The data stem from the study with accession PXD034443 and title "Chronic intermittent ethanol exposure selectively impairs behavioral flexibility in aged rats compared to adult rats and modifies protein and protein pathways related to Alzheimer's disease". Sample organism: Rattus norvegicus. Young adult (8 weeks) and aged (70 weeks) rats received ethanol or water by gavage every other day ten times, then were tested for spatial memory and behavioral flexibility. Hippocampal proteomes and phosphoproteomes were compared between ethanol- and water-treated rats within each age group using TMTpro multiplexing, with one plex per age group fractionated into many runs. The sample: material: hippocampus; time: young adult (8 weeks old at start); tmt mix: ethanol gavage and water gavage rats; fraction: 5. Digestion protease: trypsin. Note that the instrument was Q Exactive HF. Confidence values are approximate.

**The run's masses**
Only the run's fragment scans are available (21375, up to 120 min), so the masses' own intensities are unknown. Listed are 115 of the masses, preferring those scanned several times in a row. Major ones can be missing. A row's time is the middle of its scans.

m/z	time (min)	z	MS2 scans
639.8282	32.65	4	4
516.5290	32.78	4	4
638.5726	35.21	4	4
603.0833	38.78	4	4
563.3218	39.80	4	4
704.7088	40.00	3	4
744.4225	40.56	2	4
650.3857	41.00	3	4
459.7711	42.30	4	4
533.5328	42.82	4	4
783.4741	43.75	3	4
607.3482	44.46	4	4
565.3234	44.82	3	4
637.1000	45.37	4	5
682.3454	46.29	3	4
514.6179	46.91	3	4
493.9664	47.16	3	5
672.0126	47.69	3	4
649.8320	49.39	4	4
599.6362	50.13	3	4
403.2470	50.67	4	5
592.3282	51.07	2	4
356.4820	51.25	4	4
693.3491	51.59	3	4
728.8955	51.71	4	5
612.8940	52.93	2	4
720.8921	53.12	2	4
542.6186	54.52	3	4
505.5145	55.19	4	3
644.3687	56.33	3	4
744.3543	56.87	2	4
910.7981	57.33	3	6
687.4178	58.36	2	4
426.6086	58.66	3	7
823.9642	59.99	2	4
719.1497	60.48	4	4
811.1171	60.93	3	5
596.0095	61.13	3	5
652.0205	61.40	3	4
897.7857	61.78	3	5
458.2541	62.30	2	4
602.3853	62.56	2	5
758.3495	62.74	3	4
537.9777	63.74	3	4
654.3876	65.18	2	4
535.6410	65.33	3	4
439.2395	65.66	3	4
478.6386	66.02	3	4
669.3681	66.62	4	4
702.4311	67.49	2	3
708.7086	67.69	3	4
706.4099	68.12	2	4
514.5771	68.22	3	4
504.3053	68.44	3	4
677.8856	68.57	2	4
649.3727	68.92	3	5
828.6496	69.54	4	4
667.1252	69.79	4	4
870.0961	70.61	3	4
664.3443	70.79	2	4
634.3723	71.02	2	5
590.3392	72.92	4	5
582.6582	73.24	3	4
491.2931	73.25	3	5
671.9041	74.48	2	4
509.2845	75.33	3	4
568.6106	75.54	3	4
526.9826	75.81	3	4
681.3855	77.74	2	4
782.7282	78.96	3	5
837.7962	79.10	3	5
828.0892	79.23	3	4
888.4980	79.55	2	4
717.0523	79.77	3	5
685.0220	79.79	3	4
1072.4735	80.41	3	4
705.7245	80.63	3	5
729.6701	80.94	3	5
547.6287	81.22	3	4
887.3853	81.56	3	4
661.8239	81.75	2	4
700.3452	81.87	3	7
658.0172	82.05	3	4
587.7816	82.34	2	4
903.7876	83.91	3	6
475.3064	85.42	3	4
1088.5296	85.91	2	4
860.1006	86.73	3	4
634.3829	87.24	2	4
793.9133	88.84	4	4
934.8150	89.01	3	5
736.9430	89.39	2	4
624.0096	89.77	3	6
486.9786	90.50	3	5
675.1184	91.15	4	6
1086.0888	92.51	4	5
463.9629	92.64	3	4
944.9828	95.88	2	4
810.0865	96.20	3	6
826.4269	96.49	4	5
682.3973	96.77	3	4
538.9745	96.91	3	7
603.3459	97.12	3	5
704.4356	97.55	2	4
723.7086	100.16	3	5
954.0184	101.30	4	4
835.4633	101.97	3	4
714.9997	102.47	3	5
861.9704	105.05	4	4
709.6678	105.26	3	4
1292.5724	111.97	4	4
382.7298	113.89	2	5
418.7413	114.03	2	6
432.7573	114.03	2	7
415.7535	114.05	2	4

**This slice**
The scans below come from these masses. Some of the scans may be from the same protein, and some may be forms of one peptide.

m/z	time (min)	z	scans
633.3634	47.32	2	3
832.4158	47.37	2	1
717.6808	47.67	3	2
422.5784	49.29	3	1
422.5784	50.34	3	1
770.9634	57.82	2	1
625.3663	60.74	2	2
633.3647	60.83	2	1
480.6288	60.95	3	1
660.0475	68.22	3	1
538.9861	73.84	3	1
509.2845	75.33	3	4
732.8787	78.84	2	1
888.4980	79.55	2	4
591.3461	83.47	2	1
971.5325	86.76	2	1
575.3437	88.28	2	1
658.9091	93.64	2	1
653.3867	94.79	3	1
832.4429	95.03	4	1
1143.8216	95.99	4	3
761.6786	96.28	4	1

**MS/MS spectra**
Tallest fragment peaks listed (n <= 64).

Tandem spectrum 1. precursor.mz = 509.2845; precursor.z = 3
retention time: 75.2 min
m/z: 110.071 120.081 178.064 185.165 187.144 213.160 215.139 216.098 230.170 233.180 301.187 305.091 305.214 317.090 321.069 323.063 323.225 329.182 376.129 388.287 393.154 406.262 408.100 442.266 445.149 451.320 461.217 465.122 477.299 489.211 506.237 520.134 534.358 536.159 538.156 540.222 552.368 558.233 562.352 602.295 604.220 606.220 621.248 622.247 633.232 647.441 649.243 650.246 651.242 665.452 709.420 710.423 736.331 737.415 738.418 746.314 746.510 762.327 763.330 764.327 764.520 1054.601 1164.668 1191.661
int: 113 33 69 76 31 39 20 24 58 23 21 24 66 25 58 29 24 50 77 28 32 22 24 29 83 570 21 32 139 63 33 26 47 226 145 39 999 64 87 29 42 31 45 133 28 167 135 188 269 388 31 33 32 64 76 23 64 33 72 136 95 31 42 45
Assignment: C(+57.02)C(+57.02)SGAIIVLTK(+304.21)
How sure: 0.99
Source protein: a variant or close relative of Pyruvate kinase PKM (Pkm, P11980)
Labelled peaks: int(IV-28) (185.165) | int(LT-28) (187.144) | int(IV) (213.160) | int(LT) (215.139) | int(SGA) (216.098) | int(C(+57.02)SG) (305.091) | intact tag (305.214) | b2 (321.069) | int(SGAI) (329.182) | int(C(+57.02)SGA) (376.129) | b3 (408.100) | y1 (451.320) | b4 (465.122) | y2-18 (534.358) | b5 (536.159) | y2 (552.368) | a6 (621.248) | y3-18 (647.441) | b6 (649.243) | y3 (665.452) | y4-18 (746.510) | b7 (762.327) | y4 (764.520)

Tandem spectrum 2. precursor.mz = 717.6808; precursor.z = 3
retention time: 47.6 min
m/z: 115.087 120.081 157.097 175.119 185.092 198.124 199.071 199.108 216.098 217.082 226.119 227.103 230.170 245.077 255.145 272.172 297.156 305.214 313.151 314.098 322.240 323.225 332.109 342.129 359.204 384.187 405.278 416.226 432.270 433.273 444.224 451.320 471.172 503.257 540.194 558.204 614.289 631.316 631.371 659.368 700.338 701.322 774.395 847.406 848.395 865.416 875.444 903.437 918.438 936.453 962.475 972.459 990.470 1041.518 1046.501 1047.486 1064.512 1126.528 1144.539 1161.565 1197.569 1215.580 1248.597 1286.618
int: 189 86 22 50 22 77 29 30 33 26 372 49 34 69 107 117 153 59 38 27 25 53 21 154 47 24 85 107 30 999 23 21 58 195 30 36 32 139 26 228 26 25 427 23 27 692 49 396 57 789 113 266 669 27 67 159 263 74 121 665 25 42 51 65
Assignment: (+304.21)-QPEDESPQAFSQSGSPR
How sure: 0.99
Source protein: Membrane-associated guanylate kinase, WW and PDZ domain-containing protein 3 (Magi3, Q9JK71)
Labelled peaks: imm. F (120.081) | int(SP-28) (157.097) | y1 (175.119) | int(SP) (185.092) | int(PQ-28) (198.124) | int(ES-18) (199.071) | int(PE-28) (199.108) | int(SQ) (216.098) | int(ES) (217.082) | int(PQ) (226.119) | int(PE) (227.103) | int(ED) (245.077) | y2-17 (255.145) | y2 (272.172) | int(PQA) (297.156) | intact tag (305.214) | int(SPQ) (313.151) | int(DES-18) (314.098) | int(DES) (332.109) | int(PED) (342.129) | y3 (359.204) | int(SPQA) (384.187) | a1 (405.278) | y4 (416.226) | b1 (433.273) | int(PQAF) (444.224) | int(PEDE) (471.172) | y5 (503.257) | int(PEDES) (558.204) | y6-17 (614.289) | y6 (631.316) | a3 (631.371) | b3 (659.368) | y7-18 (700.338) | y7-17 (701.322) | b4 (774.395) | y8-18 (847.406) | y8-17 (848.395) | y8 (865.416) | a5 (875.444) | b5 (903.437) | y9-18 (918.438) | y9 (936.453) | a6 (962.475) | b6-18 (972.459) | b6 (990.470) | y10-18 (1046.501) | y10-17 (1047.486) | y10 (1064.512) | y11-17 (1144.539) | y11 (1161.565) | b8-18 (1197.569) | b8 (1215.580) | y12 (1248.597) | b9 (1286.618)

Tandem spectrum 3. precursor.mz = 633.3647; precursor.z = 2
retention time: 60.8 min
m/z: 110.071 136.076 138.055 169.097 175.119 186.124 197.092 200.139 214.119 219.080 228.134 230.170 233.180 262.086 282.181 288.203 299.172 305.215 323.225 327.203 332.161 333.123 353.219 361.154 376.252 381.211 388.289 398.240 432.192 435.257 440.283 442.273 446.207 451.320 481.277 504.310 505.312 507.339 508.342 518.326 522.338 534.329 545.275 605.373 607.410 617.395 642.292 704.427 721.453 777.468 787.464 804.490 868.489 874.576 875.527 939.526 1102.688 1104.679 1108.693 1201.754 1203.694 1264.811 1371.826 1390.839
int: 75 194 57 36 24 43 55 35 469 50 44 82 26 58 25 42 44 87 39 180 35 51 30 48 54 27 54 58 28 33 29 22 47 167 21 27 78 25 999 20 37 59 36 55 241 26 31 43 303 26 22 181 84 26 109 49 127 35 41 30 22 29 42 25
Assignment: VNLAM(+15.99)NVGK(+304.21)
How sure: 0.99
Source protein: Pyruvate kinase PKM (Pkm, P11980)
Labelled peaks: a2 (186.124) | b2-17 (197.092) | int(NL-28) (200.139) | b2 (214.119) | int(AM(+15.99)) (219.080) | int(NL) (228.134) | int(M(+15.99)N) (262.086) | int(NLA) (299.172) | intact tag (305.215) | b3 (327.203) | int(LAM(+15.99)) (332.161) | int(AM(+15.99)N) (333.123) | int(M(+15.99)NV) (361.154) | b4-17 (381.211) | b4 (398.240) | int(AM(+15.99)NV) (432.192) | int(NLAM(+15.99)) (446.207) | y1 (451.320) | b5-64 (481.277) | y2 (508.342) | b5 (545.275) | y3 (607.410) | b6-17 (642.292) | y4-17 (704.427) | y4 (721.453) | y5-64 (804.490) | y5 (868.489) | y6-64 (875.527) | y6 (939.526)

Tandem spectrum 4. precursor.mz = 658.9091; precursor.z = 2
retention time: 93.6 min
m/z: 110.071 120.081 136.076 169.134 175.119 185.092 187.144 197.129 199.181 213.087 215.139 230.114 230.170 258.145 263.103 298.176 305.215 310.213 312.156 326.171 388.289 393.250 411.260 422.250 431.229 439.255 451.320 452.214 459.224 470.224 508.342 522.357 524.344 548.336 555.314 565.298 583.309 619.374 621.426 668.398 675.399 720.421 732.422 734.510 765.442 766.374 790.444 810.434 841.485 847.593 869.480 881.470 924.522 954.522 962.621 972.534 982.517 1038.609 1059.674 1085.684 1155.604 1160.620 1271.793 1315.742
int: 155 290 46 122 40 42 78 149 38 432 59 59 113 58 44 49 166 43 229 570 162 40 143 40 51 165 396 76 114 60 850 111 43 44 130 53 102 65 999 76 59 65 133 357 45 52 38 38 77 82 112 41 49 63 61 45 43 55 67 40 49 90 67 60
Assignment: SGLPDLILGK(+304.21)
How sure: 0.99
Source protein: Epidermal growth factor receptor pathway substrate 15 (Eps15, A0A8I5YC99)
Labelled peaks: b3 (258.145) | intact tag (305.215) | int(LPD) (326.171) | int(LPDL) (439.255) | y1 (451.320) | b5-18 (452.214) | b5 (470.224) | y2 (508.342) | a6 (555.314) | b6-18 (565.298) | b6 (583.309) | y3 (621.426) | y4 (734.510) | y5 (847.593) | y6 (962.621) | y7 (1059.674)

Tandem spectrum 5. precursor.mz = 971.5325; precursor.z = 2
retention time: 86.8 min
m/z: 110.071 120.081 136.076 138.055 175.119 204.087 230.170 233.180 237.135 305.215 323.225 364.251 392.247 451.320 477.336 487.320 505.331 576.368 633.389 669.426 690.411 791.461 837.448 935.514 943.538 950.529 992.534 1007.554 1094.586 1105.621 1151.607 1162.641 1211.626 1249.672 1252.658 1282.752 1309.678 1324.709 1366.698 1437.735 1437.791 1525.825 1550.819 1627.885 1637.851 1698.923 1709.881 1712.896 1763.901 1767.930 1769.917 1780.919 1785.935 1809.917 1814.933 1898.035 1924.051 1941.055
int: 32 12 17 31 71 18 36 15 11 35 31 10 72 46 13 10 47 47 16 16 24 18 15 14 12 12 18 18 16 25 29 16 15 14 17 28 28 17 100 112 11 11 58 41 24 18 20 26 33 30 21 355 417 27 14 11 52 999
Assignment: (+304.21)-SIAGGTGSGLGSYLLER
How sure: 0.99
Source protein: Tubulin gamma-1 chain (Tubg1, P83888)
Labelled peaks: imm. Y (136.076) | y1 (175.119) | intact tag (305.215) | a1 (364.251) | b1 (392.247) | a2 (477.336) | b2-18 (487.320) | b2 (505.331) | b3 (576.368) | b4 (633.389) | b5 (690.411) | b6 (791.461) | y7 (837.448) | b8 (935.514) | y8 (950.529) | b9 (992.534) | y9 (1007.554) | y10 (1094.586) | b10 (1105.621) | y11 (1151.607) | b11 (1162.641) | b12 (1249.672) | y12 (1252.658) | y13 (1309.678) | y14 (1366.698) | y15 (1437.735) | b14 (1525.825) | y16 (1550.819)

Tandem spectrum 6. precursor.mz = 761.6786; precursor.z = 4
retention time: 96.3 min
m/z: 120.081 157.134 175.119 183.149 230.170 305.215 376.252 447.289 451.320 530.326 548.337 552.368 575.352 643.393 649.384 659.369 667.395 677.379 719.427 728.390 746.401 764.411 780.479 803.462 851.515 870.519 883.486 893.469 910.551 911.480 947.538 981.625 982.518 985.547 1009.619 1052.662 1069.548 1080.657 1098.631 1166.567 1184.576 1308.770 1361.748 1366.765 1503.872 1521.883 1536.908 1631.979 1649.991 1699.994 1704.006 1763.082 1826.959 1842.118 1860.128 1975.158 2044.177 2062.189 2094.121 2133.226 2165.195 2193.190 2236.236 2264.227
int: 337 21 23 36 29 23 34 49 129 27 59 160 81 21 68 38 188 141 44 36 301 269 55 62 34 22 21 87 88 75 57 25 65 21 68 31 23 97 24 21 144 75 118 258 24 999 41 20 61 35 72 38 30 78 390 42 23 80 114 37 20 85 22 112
Assignment: (+304.21)-AATESFASDPILYRPVAVALDTK(+304.21)
How sure: 0.99
Source protein: Pyruvate kinase PKM (Pkm, P11980)
Labelled peaks: imm. F (120.081) | intact tag (305.215) | b1 (376.252) | b2 (447.289) | y1 (451.320) | b3-18 (530.326) | b3 (548.337) | y2 (552.368) | int(PILYR) (643.393) | y3-18 (649.384) | b4-18 (659.369) | y3 (667.395) | b4 (677.379) | b5-18 (746.401) | b5 (764.411) | y4 (780.479) | y5 (851.515) | a6 (883.486) | b6-18 (893.469) | b6 (911.480) | b7 (982.518) | b8 (1069.548) | b9-18 (1166.567) | b9 (1184.576) | y11 (1536.908) | y12-18 (1631.979) | y12 (1649.991) | y13 (1763.082) | b14 (1826.959) | y14-18 (1842.118) | y14 (1860.128) | y15 (1975.158) | y16-18 (2044.177) | y16 (2062.189) | b17 (2094.121) | y17 (2133.226) | a18 (2165.195) | b18 (2193.190) | a19 (2236.236) | b19 (2264.227)

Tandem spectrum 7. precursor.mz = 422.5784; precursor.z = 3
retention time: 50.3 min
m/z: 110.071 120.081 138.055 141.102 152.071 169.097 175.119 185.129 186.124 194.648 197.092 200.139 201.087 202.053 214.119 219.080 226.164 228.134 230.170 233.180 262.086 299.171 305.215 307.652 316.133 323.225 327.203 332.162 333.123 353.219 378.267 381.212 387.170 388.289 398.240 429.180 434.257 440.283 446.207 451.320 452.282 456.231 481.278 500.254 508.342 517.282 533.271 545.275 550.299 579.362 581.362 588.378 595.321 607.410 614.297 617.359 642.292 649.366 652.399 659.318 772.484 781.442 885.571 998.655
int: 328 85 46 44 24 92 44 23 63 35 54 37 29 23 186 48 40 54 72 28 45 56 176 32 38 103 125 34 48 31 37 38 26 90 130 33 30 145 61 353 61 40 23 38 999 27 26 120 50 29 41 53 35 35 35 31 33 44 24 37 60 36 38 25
The same neutral mass as scan 3, at another charge, but 10 min earlier. Shared peaks include that scan's b2, b3, b4, b5, y1, y2 and y3.
Assignment: VNLAM(+15.99)NVGK(+304.21)
How sure: 0.99
Source protein: Pyruvate kinase PKM (Pkm, P11980)
Labelled peaks: int(LA) (185.129) | a2 (186.124) | b2-17 (197.092) | int(NL-28) (200.139) | b2 (214.119) | int(AM(+15.99)) (219.080) | y1^2 (226.164) | int(NL) (228.134) | int(M(+15.99)N) (262.086) | int(NLA) (299.171) | intact tag (305.215) | b3 (327.203) | int(LAM(+15.99)) (332.162) | int(AM(+15.99)N) (333.123) | b4-17 (381.212) | b4 (398.240) | int(NLAM(+15.99)) (446.207) | y1 (451.320) | b5-64 (481.278) | y2 (508.342) | a5 (517.282) | b5 (545.275) | b6-64 (595.321) | y3 (607.410) | b6-17 (642.292) | b6 (659.318)

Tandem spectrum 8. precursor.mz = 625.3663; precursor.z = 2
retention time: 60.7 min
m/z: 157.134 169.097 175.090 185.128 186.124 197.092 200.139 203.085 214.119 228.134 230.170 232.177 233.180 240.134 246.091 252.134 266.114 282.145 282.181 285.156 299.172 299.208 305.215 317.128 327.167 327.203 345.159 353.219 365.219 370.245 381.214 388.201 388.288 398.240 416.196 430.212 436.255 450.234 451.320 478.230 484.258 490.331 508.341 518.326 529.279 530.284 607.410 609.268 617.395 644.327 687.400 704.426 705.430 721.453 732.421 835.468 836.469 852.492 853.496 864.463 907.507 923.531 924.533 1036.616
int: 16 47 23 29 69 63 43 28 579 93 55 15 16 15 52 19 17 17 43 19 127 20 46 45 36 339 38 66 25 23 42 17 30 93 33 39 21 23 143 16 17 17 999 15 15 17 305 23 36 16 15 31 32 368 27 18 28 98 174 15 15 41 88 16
Against scan 7, this peptide measures about 16.00 Da lighter. Shared peaks include scan 7's b2, b3, b4, y1, y2 and y3. Shifted by that mass: that scan's b5 to 529.279.
Assignment: VNLAMNVGK(+304.21)
How sure: 0.99
Source protein: Pyruvate kinase PKM (Pkm, P11980)
Labelled peaks: int(LA-28) (157.134) | int(AM-28) (175.090) | int(LA) (185.128) | a2 (186.124) | b2-17 (197.092) | int(NL-28) (200.139) | int(AM) (203.085) | b2 (214.119) | int(NL) (228.134) | int(MN) (246.091) | int(NLA) (299.172) | a3 (299.208) | intact tag (305.215) | int(AMN) (317.128) | b3 (327.203) | int(MNV) (345.159) | a4 (370.245) | b4-17 (381.214) | b4 (398.240) | int(AMNV) (416.196) | int(NLAM) (430.212) | y1 (451.320) | y2-18 (490.331) | y2 (508.341) | b5 (529.279) | y3 (607.410) | y4-17 (704.426) | y4 (721.453) | y5-17 (835.468) | y5 (852.492) | y6 (923.531) | y7 (1036.616)

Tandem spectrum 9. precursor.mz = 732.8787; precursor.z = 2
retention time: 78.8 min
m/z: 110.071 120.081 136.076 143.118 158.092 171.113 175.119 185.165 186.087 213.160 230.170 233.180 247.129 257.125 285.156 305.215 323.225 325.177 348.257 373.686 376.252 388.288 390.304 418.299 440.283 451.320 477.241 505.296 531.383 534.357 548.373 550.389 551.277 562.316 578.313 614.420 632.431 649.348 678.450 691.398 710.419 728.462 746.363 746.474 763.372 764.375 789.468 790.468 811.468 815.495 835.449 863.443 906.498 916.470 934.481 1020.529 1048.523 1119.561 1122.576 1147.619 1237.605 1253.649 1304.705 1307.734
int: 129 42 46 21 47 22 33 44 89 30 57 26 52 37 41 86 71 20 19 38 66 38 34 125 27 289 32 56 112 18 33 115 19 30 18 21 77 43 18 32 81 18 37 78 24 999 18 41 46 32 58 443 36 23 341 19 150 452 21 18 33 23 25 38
Assignment: (+304.21)-AEGSDVANAVLD
How sure: 0.99
Source protein: Pyruvate kinase PKM (Pkm, P11980)
Labelled peaks: int(VA-28) (143.118) | int(AN-28) (158.092) | int(VA) (171.113) | int(VL-28) (185.165) | int(AN) (186.087) | int(VL) (213.160) | y2 (247.129) | int(ANA) (257.125) | int(VAN) (285.156) | intact tag (305.215) | a1 (348.257) | b1 (376.252) | b2 (505.296) | b3 (562.316) | b4 (649.348) | b5-18 (746.363) | b5 (764.375) | a6 (835.449) | b6 (863.443) | b7-18 (916.470) | b7 (934.481) | a8 (1020.529) | b8 (1048.523) | b9 (1119.561)

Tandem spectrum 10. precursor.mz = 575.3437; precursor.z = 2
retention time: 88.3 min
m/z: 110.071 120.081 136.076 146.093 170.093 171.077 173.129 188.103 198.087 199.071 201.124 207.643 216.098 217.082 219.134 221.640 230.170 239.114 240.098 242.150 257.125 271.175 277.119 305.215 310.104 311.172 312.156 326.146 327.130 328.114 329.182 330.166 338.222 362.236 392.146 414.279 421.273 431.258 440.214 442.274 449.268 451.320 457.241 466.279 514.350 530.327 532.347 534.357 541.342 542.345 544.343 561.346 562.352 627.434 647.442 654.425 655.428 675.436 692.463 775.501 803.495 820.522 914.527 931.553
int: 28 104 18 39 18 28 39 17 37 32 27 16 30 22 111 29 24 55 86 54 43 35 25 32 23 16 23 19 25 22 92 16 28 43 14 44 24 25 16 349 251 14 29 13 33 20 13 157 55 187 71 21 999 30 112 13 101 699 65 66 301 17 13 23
Assignment: (+304.21)-GSLLQQSL
How sure: 0.99
Source protein: Mitochondrial import inner membrane translocase subunit Tim23 (Timm23, O35093)
Labelled peaks: int(QS-28) (188.103) | int(QS-18) (198.087) | y2-18 (201.124) | int(QS) (216.098) | y2 (219.134) | int(LQ) (242.150) | int(QQ) (257.125) | intact tag (305.215) | y3-18 (329.182) | y3-17 (330.166) | b1 (362.236) | a2 (421.273) | b2-18 (431.258) | b2 (449.268) | y4-18 (457.241) | a3 (534.357) | b3-18 (544.343) | b3 (562.352) | a4 (647.442) | b4 (675.436) | a5 (775.501) | b5 (803.495) | b6-17 (914.527) | b6 (931.553)

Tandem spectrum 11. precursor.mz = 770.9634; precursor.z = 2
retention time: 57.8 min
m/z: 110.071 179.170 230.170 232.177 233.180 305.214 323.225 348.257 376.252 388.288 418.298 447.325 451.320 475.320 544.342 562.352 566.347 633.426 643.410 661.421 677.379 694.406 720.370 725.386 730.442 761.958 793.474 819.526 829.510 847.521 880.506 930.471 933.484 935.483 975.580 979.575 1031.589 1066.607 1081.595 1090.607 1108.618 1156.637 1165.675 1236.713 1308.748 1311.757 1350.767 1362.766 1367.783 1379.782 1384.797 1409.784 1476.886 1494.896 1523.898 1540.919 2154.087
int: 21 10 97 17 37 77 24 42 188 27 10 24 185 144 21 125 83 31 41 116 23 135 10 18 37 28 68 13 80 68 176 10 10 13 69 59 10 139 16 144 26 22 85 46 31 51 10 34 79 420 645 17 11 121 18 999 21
Assignment: (+304.21)-AVSVSVQDK(+304.21)
How sure: 0.99
Source protein: RGD1562502 protein (RGD1562502, B2RYV5)
Labelled peaks: intact tag (305.214) | a1 (348.257) | b1 (376.252) | a2 (447.325) | y1 (451.320) | b2 (475.320) | b3-18 (544.342) | b3 (562.352) | y2 (566.347) | a4 (633.426) | b4-18 (643.410) | b4 (661.421) | y3-17 (677.379) | y3 (694.406) | b5-18 (730.442) | prec-18^2 (761.958) | y4 (793.474) | a6 (819.526) | b6-18 (829.510) | b6 (847.521) | y5 (880.506) | b7 (975.580) | y6 (979.575) | y7 (1066.607) | b8 (1090.607) | y8 (1165.675) | prec (1540.919)

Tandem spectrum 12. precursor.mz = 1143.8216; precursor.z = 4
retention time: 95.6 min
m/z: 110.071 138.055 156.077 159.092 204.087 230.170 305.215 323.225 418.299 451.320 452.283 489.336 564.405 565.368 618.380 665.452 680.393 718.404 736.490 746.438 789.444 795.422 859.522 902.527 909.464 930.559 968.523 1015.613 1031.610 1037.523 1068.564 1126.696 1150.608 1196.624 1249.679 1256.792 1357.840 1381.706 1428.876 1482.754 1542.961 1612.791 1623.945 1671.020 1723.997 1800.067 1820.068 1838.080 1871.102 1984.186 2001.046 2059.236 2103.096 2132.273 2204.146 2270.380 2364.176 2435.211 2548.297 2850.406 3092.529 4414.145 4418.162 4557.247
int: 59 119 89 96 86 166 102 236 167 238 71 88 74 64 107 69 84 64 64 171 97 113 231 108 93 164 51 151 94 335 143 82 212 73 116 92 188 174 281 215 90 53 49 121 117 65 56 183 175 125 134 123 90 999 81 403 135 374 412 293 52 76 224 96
Assignment: none found

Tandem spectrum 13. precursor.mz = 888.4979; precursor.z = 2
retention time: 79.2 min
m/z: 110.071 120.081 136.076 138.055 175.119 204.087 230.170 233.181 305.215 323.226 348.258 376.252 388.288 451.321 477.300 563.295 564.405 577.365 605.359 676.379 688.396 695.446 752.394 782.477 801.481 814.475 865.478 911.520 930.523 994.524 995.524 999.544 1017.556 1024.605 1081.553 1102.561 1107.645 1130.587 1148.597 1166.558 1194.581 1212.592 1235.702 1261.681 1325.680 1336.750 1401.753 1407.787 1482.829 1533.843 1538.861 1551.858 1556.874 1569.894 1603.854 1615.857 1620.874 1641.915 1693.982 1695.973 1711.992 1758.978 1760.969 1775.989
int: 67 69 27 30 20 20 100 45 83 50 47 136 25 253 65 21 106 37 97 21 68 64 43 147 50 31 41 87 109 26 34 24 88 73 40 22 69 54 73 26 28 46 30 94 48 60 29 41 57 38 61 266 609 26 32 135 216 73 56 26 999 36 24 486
Assignment: (+304.21)-ATQM(+15.99)LESMIK(+304.21)
How sure: 0.99
Source protein: Pyruvate kinase PKM (Pkm, P11980)
Labelled peaks: intact tag (305.215) | a1 (348.258) | b1 (376.252) | y1 (451.321) | b2 (477.300) | y2 (564.405) | a3 (577.365) | b3 (605.359) | b4-64 (688.396) | y3 (695.446) | b4 (752.394) | y4 (782.477) | b5-64 (801.481) | b5 (865.478) | y5 (911.520) | b6-64 (930.523) | b6 (994.524) | b7-64 (1017.556) | y6 (1024.605) | b7 (1081.553) | y7-64 (1107.645) | b8-64 (1148.597) | b8-18 (1194.581) | b8 (1212.592) | y8-64 (1235.702) | b9-64 (1261.681) | b9 (1325.680) | y9-64 (1336.750) | prec (1775.989)

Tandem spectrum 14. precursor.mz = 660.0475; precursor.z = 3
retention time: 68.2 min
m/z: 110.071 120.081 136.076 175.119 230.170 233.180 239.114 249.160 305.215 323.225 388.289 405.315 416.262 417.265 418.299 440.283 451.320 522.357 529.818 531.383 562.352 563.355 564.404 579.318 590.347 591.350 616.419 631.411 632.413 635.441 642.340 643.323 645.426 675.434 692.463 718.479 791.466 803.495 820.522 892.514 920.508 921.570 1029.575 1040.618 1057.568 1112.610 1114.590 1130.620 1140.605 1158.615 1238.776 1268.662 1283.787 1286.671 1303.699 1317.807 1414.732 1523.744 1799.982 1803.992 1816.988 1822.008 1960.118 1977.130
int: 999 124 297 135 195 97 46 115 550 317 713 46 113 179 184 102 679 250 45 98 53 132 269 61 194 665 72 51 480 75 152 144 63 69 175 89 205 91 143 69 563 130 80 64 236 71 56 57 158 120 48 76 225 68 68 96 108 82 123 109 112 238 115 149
Assignment: (+304.21)-ILEMEHTQQLK(+304.21)
How sure: 0.99
Source protein: Dysbindin (Dtnbp1, Q5M834)
Labelled peaks: imm. H (110.071) | intact tag (305.215) | b1 (418.299) | y1 (451.320) | y6^2 (529.818) | b2 (531.383) | y2 (564.404) | y3-17 (675.434) | y3 (692.463) | b4 (791.466) | y4-17 (803.495) | y4 (820.522) | a5 (892.514) | b5 (920.508) | y5 (921.570) | a6 (1029.575) | y6-18 (1040.618) | b6 (1057.568) | a7 (1130.620) | b7-18 (1140.605) | b7 (1158.615) | b8-18 (1268.662) | b8 (1286.671) | b9 (1414.732)

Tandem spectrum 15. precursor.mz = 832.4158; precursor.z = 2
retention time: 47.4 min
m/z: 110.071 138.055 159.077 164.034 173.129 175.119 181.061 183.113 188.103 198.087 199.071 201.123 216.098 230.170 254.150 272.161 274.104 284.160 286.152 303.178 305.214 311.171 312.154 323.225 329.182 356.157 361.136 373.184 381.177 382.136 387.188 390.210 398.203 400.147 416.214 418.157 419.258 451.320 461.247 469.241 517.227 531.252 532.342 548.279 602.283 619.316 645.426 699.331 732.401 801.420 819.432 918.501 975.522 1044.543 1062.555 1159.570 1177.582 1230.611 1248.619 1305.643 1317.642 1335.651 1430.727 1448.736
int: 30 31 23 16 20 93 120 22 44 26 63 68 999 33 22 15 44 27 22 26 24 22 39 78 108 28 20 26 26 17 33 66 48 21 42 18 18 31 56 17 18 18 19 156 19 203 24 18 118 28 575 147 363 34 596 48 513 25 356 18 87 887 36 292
Assignment: SQISADSGVSLASASQR
How sure: 0.99
Source protein: MAP kinase-activating death domain protein (Madd, O08873)
Labelled peaks: int(SA) (159.077) | int(IS-28) (173.129) | y1 (175.119) | int(IS-18) (183.113) | a2 (188.103) | b2-18 (198.087) | b2-17 (199.071) | int(IS) (201.123) | b2 (216.098) | int(ISA-18) (254.150) | int(ISA) (272.161) | int(SAD) (274.104) | y2-17 (286.152) | y2 (303.178) | b3-18 (311.171) | b3-17 (312.154) | b3 (329.182) | int(SADS) (361.136) | y3-17 (373.184) | int(ISAD) (387.188) | y3 (390.210) | b4-18 (398.203) | b4 (416.214) | y4 (461.247) | b5-18 (469.241) | y5-17 (531.252) | y5 (548.279) | b6 (602.283) | y6 (619.316) | y7 (732.401) | y8-18 (801.420) | y8 (819.432) | y9 (918.501) | y10 (975.522) | y11-18 (1044.543) | y11 (1062.555) | y12-18 (1159.570) | y12 (1177.582) | y13-18 (1230.611) | y13 (1248.619) | y14-18 (1317.642) | y14 (1335.651) | y15-18 (1430.727) | y15 (1448.736)

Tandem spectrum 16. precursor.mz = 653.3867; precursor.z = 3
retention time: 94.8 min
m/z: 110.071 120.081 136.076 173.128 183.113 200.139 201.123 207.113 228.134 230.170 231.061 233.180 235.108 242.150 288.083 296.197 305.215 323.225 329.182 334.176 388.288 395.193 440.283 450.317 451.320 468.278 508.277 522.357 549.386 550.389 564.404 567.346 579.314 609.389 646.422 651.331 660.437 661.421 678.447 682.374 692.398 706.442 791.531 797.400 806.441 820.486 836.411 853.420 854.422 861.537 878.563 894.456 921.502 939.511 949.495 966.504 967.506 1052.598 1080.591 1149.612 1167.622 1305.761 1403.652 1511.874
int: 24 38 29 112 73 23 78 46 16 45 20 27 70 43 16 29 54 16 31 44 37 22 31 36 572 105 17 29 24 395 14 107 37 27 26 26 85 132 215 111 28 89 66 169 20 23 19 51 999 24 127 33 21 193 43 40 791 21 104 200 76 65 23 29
Assignment: (+304.21)-YVDDGLISLQVK(+304.21)
How sure: 0.99
Source protein: Pyruvate kinase PKM (Pkm, P11980)
Labelled peaks: imm. Y (136.076) | int(IS-28) (173.128) | int(IS-18) (183.113) | int(QV-28) (200.139) | int(IS) (201.123) | int(QV) (228.134) | int(DD) (231.061) | int(LQ) (242.150) | int(DDG) (288.083) | intact tag (305.215) | int(SLQ) (329.182) | a1 (440.283) | y1 (451.320) | b1 (468.278) | y2 (550.389) | b2 (567.346) | y3-18 (660.437) | y3-17 (661.421) | y3 (678.447) | b3 (682.374) | y4 (791.531) | b4 (797.400) | b5-18 (836.411) | b5 (854.422) | y5-17 (861.537) | y5 (878.563) | a6 (939.511) | b6-18 (949.495) | b6 (967.506) | a7 (1052.598) | b7 (1080.591) | b8-18 (1149.612) | b8 (1167.622)

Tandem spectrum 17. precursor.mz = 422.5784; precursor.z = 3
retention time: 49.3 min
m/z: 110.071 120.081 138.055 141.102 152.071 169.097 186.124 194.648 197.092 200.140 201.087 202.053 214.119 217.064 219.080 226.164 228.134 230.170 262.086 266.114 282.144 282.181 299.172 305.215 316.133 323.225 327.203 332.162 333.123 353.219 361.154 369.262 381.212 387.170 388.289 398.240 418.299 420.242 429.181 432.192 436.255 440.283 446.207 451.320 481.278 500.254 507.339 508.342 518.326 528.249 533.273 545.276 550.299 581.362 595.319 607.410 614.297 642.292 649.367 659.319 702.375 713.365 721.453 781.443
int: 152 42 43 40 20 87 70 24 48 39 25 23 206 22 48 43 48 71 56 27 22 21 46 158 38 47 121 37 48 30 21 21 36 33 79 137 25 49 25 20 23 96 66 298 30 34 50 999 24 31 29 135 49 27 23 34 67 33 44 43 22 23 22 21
The same precursor as scan 7. The peaks in common include scan 7's b3, b4, b5, b6, y1, y1^2, y2 and y3.
Assignment: VNLAM(+15.99)NVGK(+304.21)
How sure: 0.99
Source protein: Pyruvate kinase PKM (Pkm, P11980)
Labelled peaks: a2 (186.124) | b2-17 (197.092) | int(NL-28) (200.140) | b2 (214.119) | int(AM(+15.99)) (219.080) | y1^2 (226.164) | int(NL) (228.134) | int(M(+15.99)N) (262.086) | int(NLA) (299.172) | intact tag (305.215) | b3 (327.203) | int(LAM(+15.99)) (332.162) | int(AM(+15.99)N) (333.123) | int(M(+15.99)NV) (361.154) | b4-17 (381.212) | b4 (398.240) | int(AM(+15.99)NV) (432.192) | int(NLAM(+15.99)) (446.207) | y1 (451.320) | b5-64 (481.278) | y2 (508.342) | b5-17 (528.249) | b5 (545.276) | b6-64 (595.319) | y3 (607.410) | b6-17 (642.292) | b6 (659.319) | y4 (721.453)

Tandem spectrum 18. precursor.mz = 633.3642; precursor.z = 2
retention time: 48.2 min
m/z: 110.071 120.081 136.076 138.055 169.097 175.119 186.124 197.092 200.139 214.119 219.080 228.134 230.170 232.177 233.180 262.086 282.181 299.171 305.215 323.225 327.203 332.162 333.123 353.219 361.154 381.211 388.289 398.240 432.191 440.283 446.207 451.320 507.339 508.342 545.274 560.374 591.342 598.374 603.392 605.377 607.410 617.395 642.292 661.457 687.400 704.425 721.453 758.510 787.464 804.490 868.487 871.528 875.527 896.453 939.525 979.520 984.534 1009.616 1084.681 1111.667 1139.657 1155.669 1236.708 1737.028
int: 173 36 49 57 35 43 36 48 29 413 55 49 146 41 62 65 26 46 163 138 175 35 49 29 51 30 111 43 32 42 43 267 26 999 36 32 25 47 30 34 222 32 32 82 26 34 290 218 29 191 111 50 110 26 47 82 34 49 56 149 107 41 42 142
The same neutral mass as scan 7, at another charge, but 2 min earlier. Recurring here: scan 7's b2, b3, b4, b5, y1, y2 and y3.
Assignment: VNLAM(+15.99)NVGK(+304.21)
How sure: 0.99
Source protein: Pyruvate kinase PKM (Pkm, P11980)
Labelled peaks: a2 (186.124) | b2-17 (197.092) | int(NL-28) (200.139) | b2 (214.119) | int(AM(+15.99)) (219.080) | int(NL) (228.134) | int(M(+15.99)N) (262.086) | int(NLA) (299.171) | intact tag (305.215) | b3 (327.203) | int(LAM(+15.99)) (332.162) | int(AM(+15.99)N) (333.123) | int(M(+15.99)NV) (361.154) | b4-17 (381.211) | b4 (398.240) | int(AM(+15.99)NV) (432.191) | int(NLAM(+15.99)) (446.207) | y1 (451.320) | y2 (508.342) | b5 (545.274) | y3 (607.410) | b6-17 (642.292) | y4-17 (704.425) | y4 (721.453) | y5-64 (804.490) | y5 (868.487) | y6-64 (875.527) | y6 (939.525)

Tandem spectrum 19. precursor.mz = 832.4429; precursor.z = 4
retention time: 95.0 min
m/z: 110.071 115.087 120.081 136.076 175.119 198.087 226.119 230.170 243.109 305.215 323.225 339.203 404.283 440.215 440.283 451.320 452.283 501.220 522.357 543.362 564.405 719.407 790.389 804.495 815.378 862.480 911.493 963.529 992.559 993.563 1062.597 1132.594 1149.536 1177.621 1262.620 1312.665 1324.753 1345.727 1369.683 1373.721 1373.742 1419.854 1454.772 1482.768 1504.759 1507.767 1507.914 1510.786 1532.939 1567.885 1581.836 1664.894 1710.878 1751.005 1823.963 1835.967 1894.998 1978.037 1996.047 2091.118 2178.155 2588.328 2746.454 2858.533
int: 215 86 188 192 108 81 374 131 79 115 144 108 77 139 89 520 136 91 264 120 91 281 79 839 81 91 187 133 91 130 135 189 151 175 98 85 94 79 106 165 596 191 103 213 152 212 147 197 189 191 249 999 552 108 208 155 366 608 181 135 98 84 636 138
Assignment: (+304.21)-QNPQLPQAFYPVEHPVDVTFGDILAAR
How sure: 0.90
Source protein: Peptidylglycine alpha-amidating monooxygenase (Pam, P14925)
Labelled peaks: imm. H (110.071) | imm. F (120.081) | imm. Y (136.076) | y1 (175.119) | intact tag (305.215) | y5 (543.362) | y8 (862.480) | y9 (963.529) | y10 (1062.597) | y11 (1177.621) | y13 (1373.742) | y17 (1835.967)

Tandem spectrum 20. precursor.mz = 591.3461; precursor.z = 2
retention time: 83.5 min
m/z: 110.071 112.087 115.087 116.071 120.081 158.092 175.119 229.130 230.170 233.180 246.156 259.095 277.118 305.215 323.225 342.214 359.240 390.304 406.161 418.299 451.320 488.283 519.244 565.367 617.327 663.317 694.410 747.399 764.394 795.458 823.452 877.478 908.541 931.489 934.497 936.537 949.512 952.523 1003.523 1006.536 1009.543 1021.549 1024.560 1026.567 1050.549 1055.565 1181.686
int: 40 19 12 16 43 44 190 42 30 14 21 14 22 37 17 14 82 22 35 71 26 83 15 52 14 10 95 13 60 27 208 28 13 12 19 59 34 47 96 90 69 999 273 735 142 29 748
Assignment: (+304.21)-LFEELAR
How sure: 0.99
Source protein: Pyruvate kinase PKM (Pkm, P11980)
Labelled peaks: imm. R-17 (112.087) | imm. F (120.081) | y1-17 (158.092) | y1 (175.119) | y2-17 (229.130) | y2 (246.156) | intact tag (305.215) | y3-17 (342.214) | y3 (359.240) | a1 (390.304) | int(FEE) (406.161) | b1 (418.299) | y4 (488.283) | int(FEEL) (519.244) | b2 (565.367) | y5 (617.327) | b3 (694.410) | y6 (764.394) | a4 (795.458) | b4 (823.452) | a5 (908.541) | b5 (936.537) | prec (1181.686)

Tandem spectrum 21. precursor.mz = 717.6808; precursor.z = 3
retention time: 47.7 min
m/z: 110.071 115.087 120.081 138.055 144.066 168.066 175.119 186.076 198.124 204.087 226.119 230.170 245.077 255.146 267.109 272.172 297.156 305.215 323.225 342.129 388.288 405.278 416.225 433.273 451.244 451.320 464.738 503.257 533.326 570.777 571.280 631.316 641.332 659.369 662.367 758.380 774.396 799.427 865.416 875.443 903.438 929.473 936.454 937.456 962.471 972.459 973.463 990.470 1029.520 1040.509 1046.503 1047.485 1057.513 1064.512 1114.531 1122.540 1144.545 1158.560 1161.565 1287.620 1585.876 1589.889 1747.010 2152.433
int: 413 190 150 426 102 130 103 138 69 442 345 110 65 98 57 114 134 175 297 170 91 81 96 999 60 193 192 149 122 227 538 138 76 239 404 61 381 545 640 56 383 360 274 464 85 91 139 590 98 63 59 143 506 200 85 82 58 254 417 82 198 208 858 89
The same precursor as scan 2 and at about the same time. Recurring here: that scan's y2, y4, y5, y6, y8, y9, y10 and y11.
Assignment: (+304.21)-QPEDESPQAFSQSGSPR
How sure: 0.99
Source protein: Membrane-associated guanylate kinase, WW and PDZ domain-containing protein 3 (Magi3, Q9JK71)
Labelled peaks: imm. F (120.081) | y1 (175.119) | y2-17 (255.146) | y2 (272.172) | int(PQA) (297.156) | intact tag (305.215) | int(PED) (342.129) | a1 (405.278) | y4 (416.225) | b1 (433.273) | y5 (503.257) | y6 (631.316) | b3 (659.369) | b4 (774.396) | y8 (865.416) | a5 (875.443) | b5 (903.438) | y9 (936.454) | a6 (962.471) | b6-18 (972.459) | b6 (990.470) | y10-18 (1046.503) | y10-17 (1047.485) | y10 (1064.512) | y11-17 (1144.545) | y11 (1161.565)

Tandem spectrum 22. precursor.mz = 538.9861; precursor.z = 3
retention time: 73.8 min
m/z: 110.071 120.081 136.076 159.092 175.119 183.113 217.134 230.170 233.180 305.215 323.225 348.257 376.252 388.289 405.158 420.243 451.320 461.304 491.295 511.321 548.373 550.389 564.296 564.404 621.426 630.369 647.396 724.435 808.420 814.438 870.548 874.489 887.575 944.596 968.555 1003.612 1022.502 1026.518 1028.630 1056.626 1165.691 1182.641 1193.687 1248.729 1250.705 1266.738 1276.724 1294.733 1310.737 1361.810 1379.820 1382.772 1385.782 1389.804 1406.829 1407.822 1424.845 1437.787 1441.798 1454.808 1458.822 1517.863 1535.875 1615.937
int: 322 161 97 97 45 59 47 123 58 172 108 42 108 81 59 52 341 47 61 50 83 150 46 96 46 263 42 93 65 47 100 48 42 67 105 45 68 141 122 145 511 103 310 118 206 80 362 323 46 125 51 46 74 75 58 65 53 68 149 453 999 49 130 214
Assignment: (+304.21)-WRPFC(+57.02)LK(+304.21)
How sure: 0.95
Source protein: RGD1562502 protein (RGD1562502, B2RYV5)
Labelled peaks: imm. F (120.081) | imm. W (159.092) | intact tag (305.215) | y1 (451.320) | b1 (491.295) | y2 (564.404) | b2-17 (630.369) | b2 (647.396) | y3 (724.435) | b4-17 (874.489) | y5 (968.555)

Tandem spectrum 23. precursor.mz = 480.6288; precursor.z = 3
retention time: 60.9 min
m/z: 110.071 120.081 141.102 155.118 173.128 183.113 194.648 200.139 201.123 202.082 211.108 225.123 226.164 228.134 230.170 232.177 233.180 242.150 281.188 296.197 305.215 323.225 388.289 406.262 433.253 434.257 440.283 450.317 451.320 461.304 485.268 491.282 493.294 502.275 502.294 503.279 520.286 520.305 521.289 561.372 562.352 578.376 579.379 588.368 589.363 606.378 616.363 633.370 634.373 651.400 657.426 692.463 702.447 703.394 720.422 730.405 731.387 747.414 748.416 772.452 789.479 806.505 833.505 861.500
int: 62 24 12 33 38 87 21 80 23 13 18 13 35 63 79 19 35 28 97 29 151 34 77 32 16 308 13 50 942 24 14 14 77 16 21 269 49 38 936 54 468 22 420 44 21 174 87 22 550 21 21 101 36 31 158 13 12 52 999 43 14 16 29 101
Assignment: (+304.21)-ESLNLQK(+304.21)
How sure: 0.99
Source protein: Epidermal growth factor receptor pathway substrate 15 (Eps15, A0A8I5YC99)
Labelled peaks: int(SL-28) (173.128) | int(SL-18) (183.113) | int(LN-28) (200.139) | int(SL) (201.123) | y1^2 (226.164) | int(LN) (228.134) | int(LQ) (242.150) | intact tag (305.215) | a1 (406.262) | b1 (434.257) | y1 (451.320) | a2 (493.294) | b2-18 (503.279) | b2 (521.289) | y2-18 (561.372) | y2-17 (562.352) | y2 (579.379) | a3 (606.378) | b3-18 (616.363) | b3 (634.373) | y3 (692.463) | a4 (720.422) | b4-18 (730.405) | b4-17 (731.387) | b4 (748.416) | y4-17 (789.479) | y4 (806.505) | a5 (833.505) | b5 (861.500)

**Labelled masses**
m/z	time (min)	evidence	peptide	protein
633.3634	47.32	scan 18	VNLAM(+15.99)NVGK(+304.21)	Pkm
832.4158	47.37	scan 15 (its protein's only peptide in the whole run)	SQISADSGVSLASASQR	Madd (rests on one peptide)
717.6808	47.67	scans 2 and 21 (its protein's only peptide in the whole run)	(+304.21)-QPEDESPQAFSQSGSPR	Magi3 (rests on one peptide)
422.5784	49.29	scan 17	VNLAM(+15.99)NVGK(+304.21)	Pkm
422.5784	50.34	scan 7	VNLAM(+15.99)NVGK(+304.21)	Pkm
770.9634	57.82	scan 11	(+304.21)-AVSVSVQDK(+304.21)	RGD1562502 protein (B2RYV5)
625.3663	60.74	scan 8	VNLAMNVGK(+304.21)	Pkm
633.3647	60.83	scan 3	VNLAM(+15.99)NVGK(+304.21)	Pkm
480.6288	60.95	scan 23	(+304.21)-ESLNLQK(+304.21)	Eps15
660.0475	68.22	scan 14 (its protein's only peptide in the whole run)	(+304.21)-ILEMEHTQQLK(+304.21)	Dtnbp1 (rests on one peptide)
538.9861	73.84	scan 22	(+304.21)-WRPFC(+57.02)LK(+304.21)	RGD1562502 protein (B2RYV5)
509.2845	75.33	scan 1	C(+57.02)C(+57.02)SGAIIVLTK(+304.21)	a variant or close relative of Pkm
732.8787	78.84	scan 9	(+304.21)-AEGSDVANAVLD	Pkm
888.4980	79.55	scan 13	(+304.21)-ATQM(+15.99)LESMIK(+304.21)	Pkm
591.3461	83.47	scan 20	(+304.21)-LFEELAR	Pkm
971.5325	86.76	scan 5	(+304.21)-SIAGGTGSGLGSYLLER	Tubg1
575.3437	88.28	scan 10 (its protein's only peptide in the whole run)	(+304.21)-GSLLQQSL	Timm23 (rests on one peptide)
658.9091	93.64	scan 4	SGLPDLILGK(+304.21)	Eps15
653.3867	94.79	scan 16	(+304.21)-YVDDGLISLQVK(+304.21)	Pkm
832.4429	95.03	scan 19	(+304.21)-QNPQLPQAFYPVEHPVDVTFGDILAAR	Pam
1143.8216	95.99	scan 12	not assigned	-
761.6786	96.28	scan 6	(+304.21)-AATESFASDPILYRPVAVALDTK(+304.21)	Pkm

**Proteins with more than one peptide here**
- Scans 1, 3, 6, 7, 8, 9, 13, 16, 17, 18 and 20: 7 peptides of Pyruvate kinase PKM (Pkm, P11980) or of its close relatives.
- Scans 4 and 23: 2 peptides of Epidermal growth factor receptor pathway substrate 15 (Eps15, A0A8I5YC99). These scans cover residues 46-55 and 416-422 of its 933 residues.
- Scans 11 and 22: 2 peptides of RGD1562502 protein (RGD1562502, B2RYV5). These scans cover residues 101-107 and 157-165 of its 194 residues.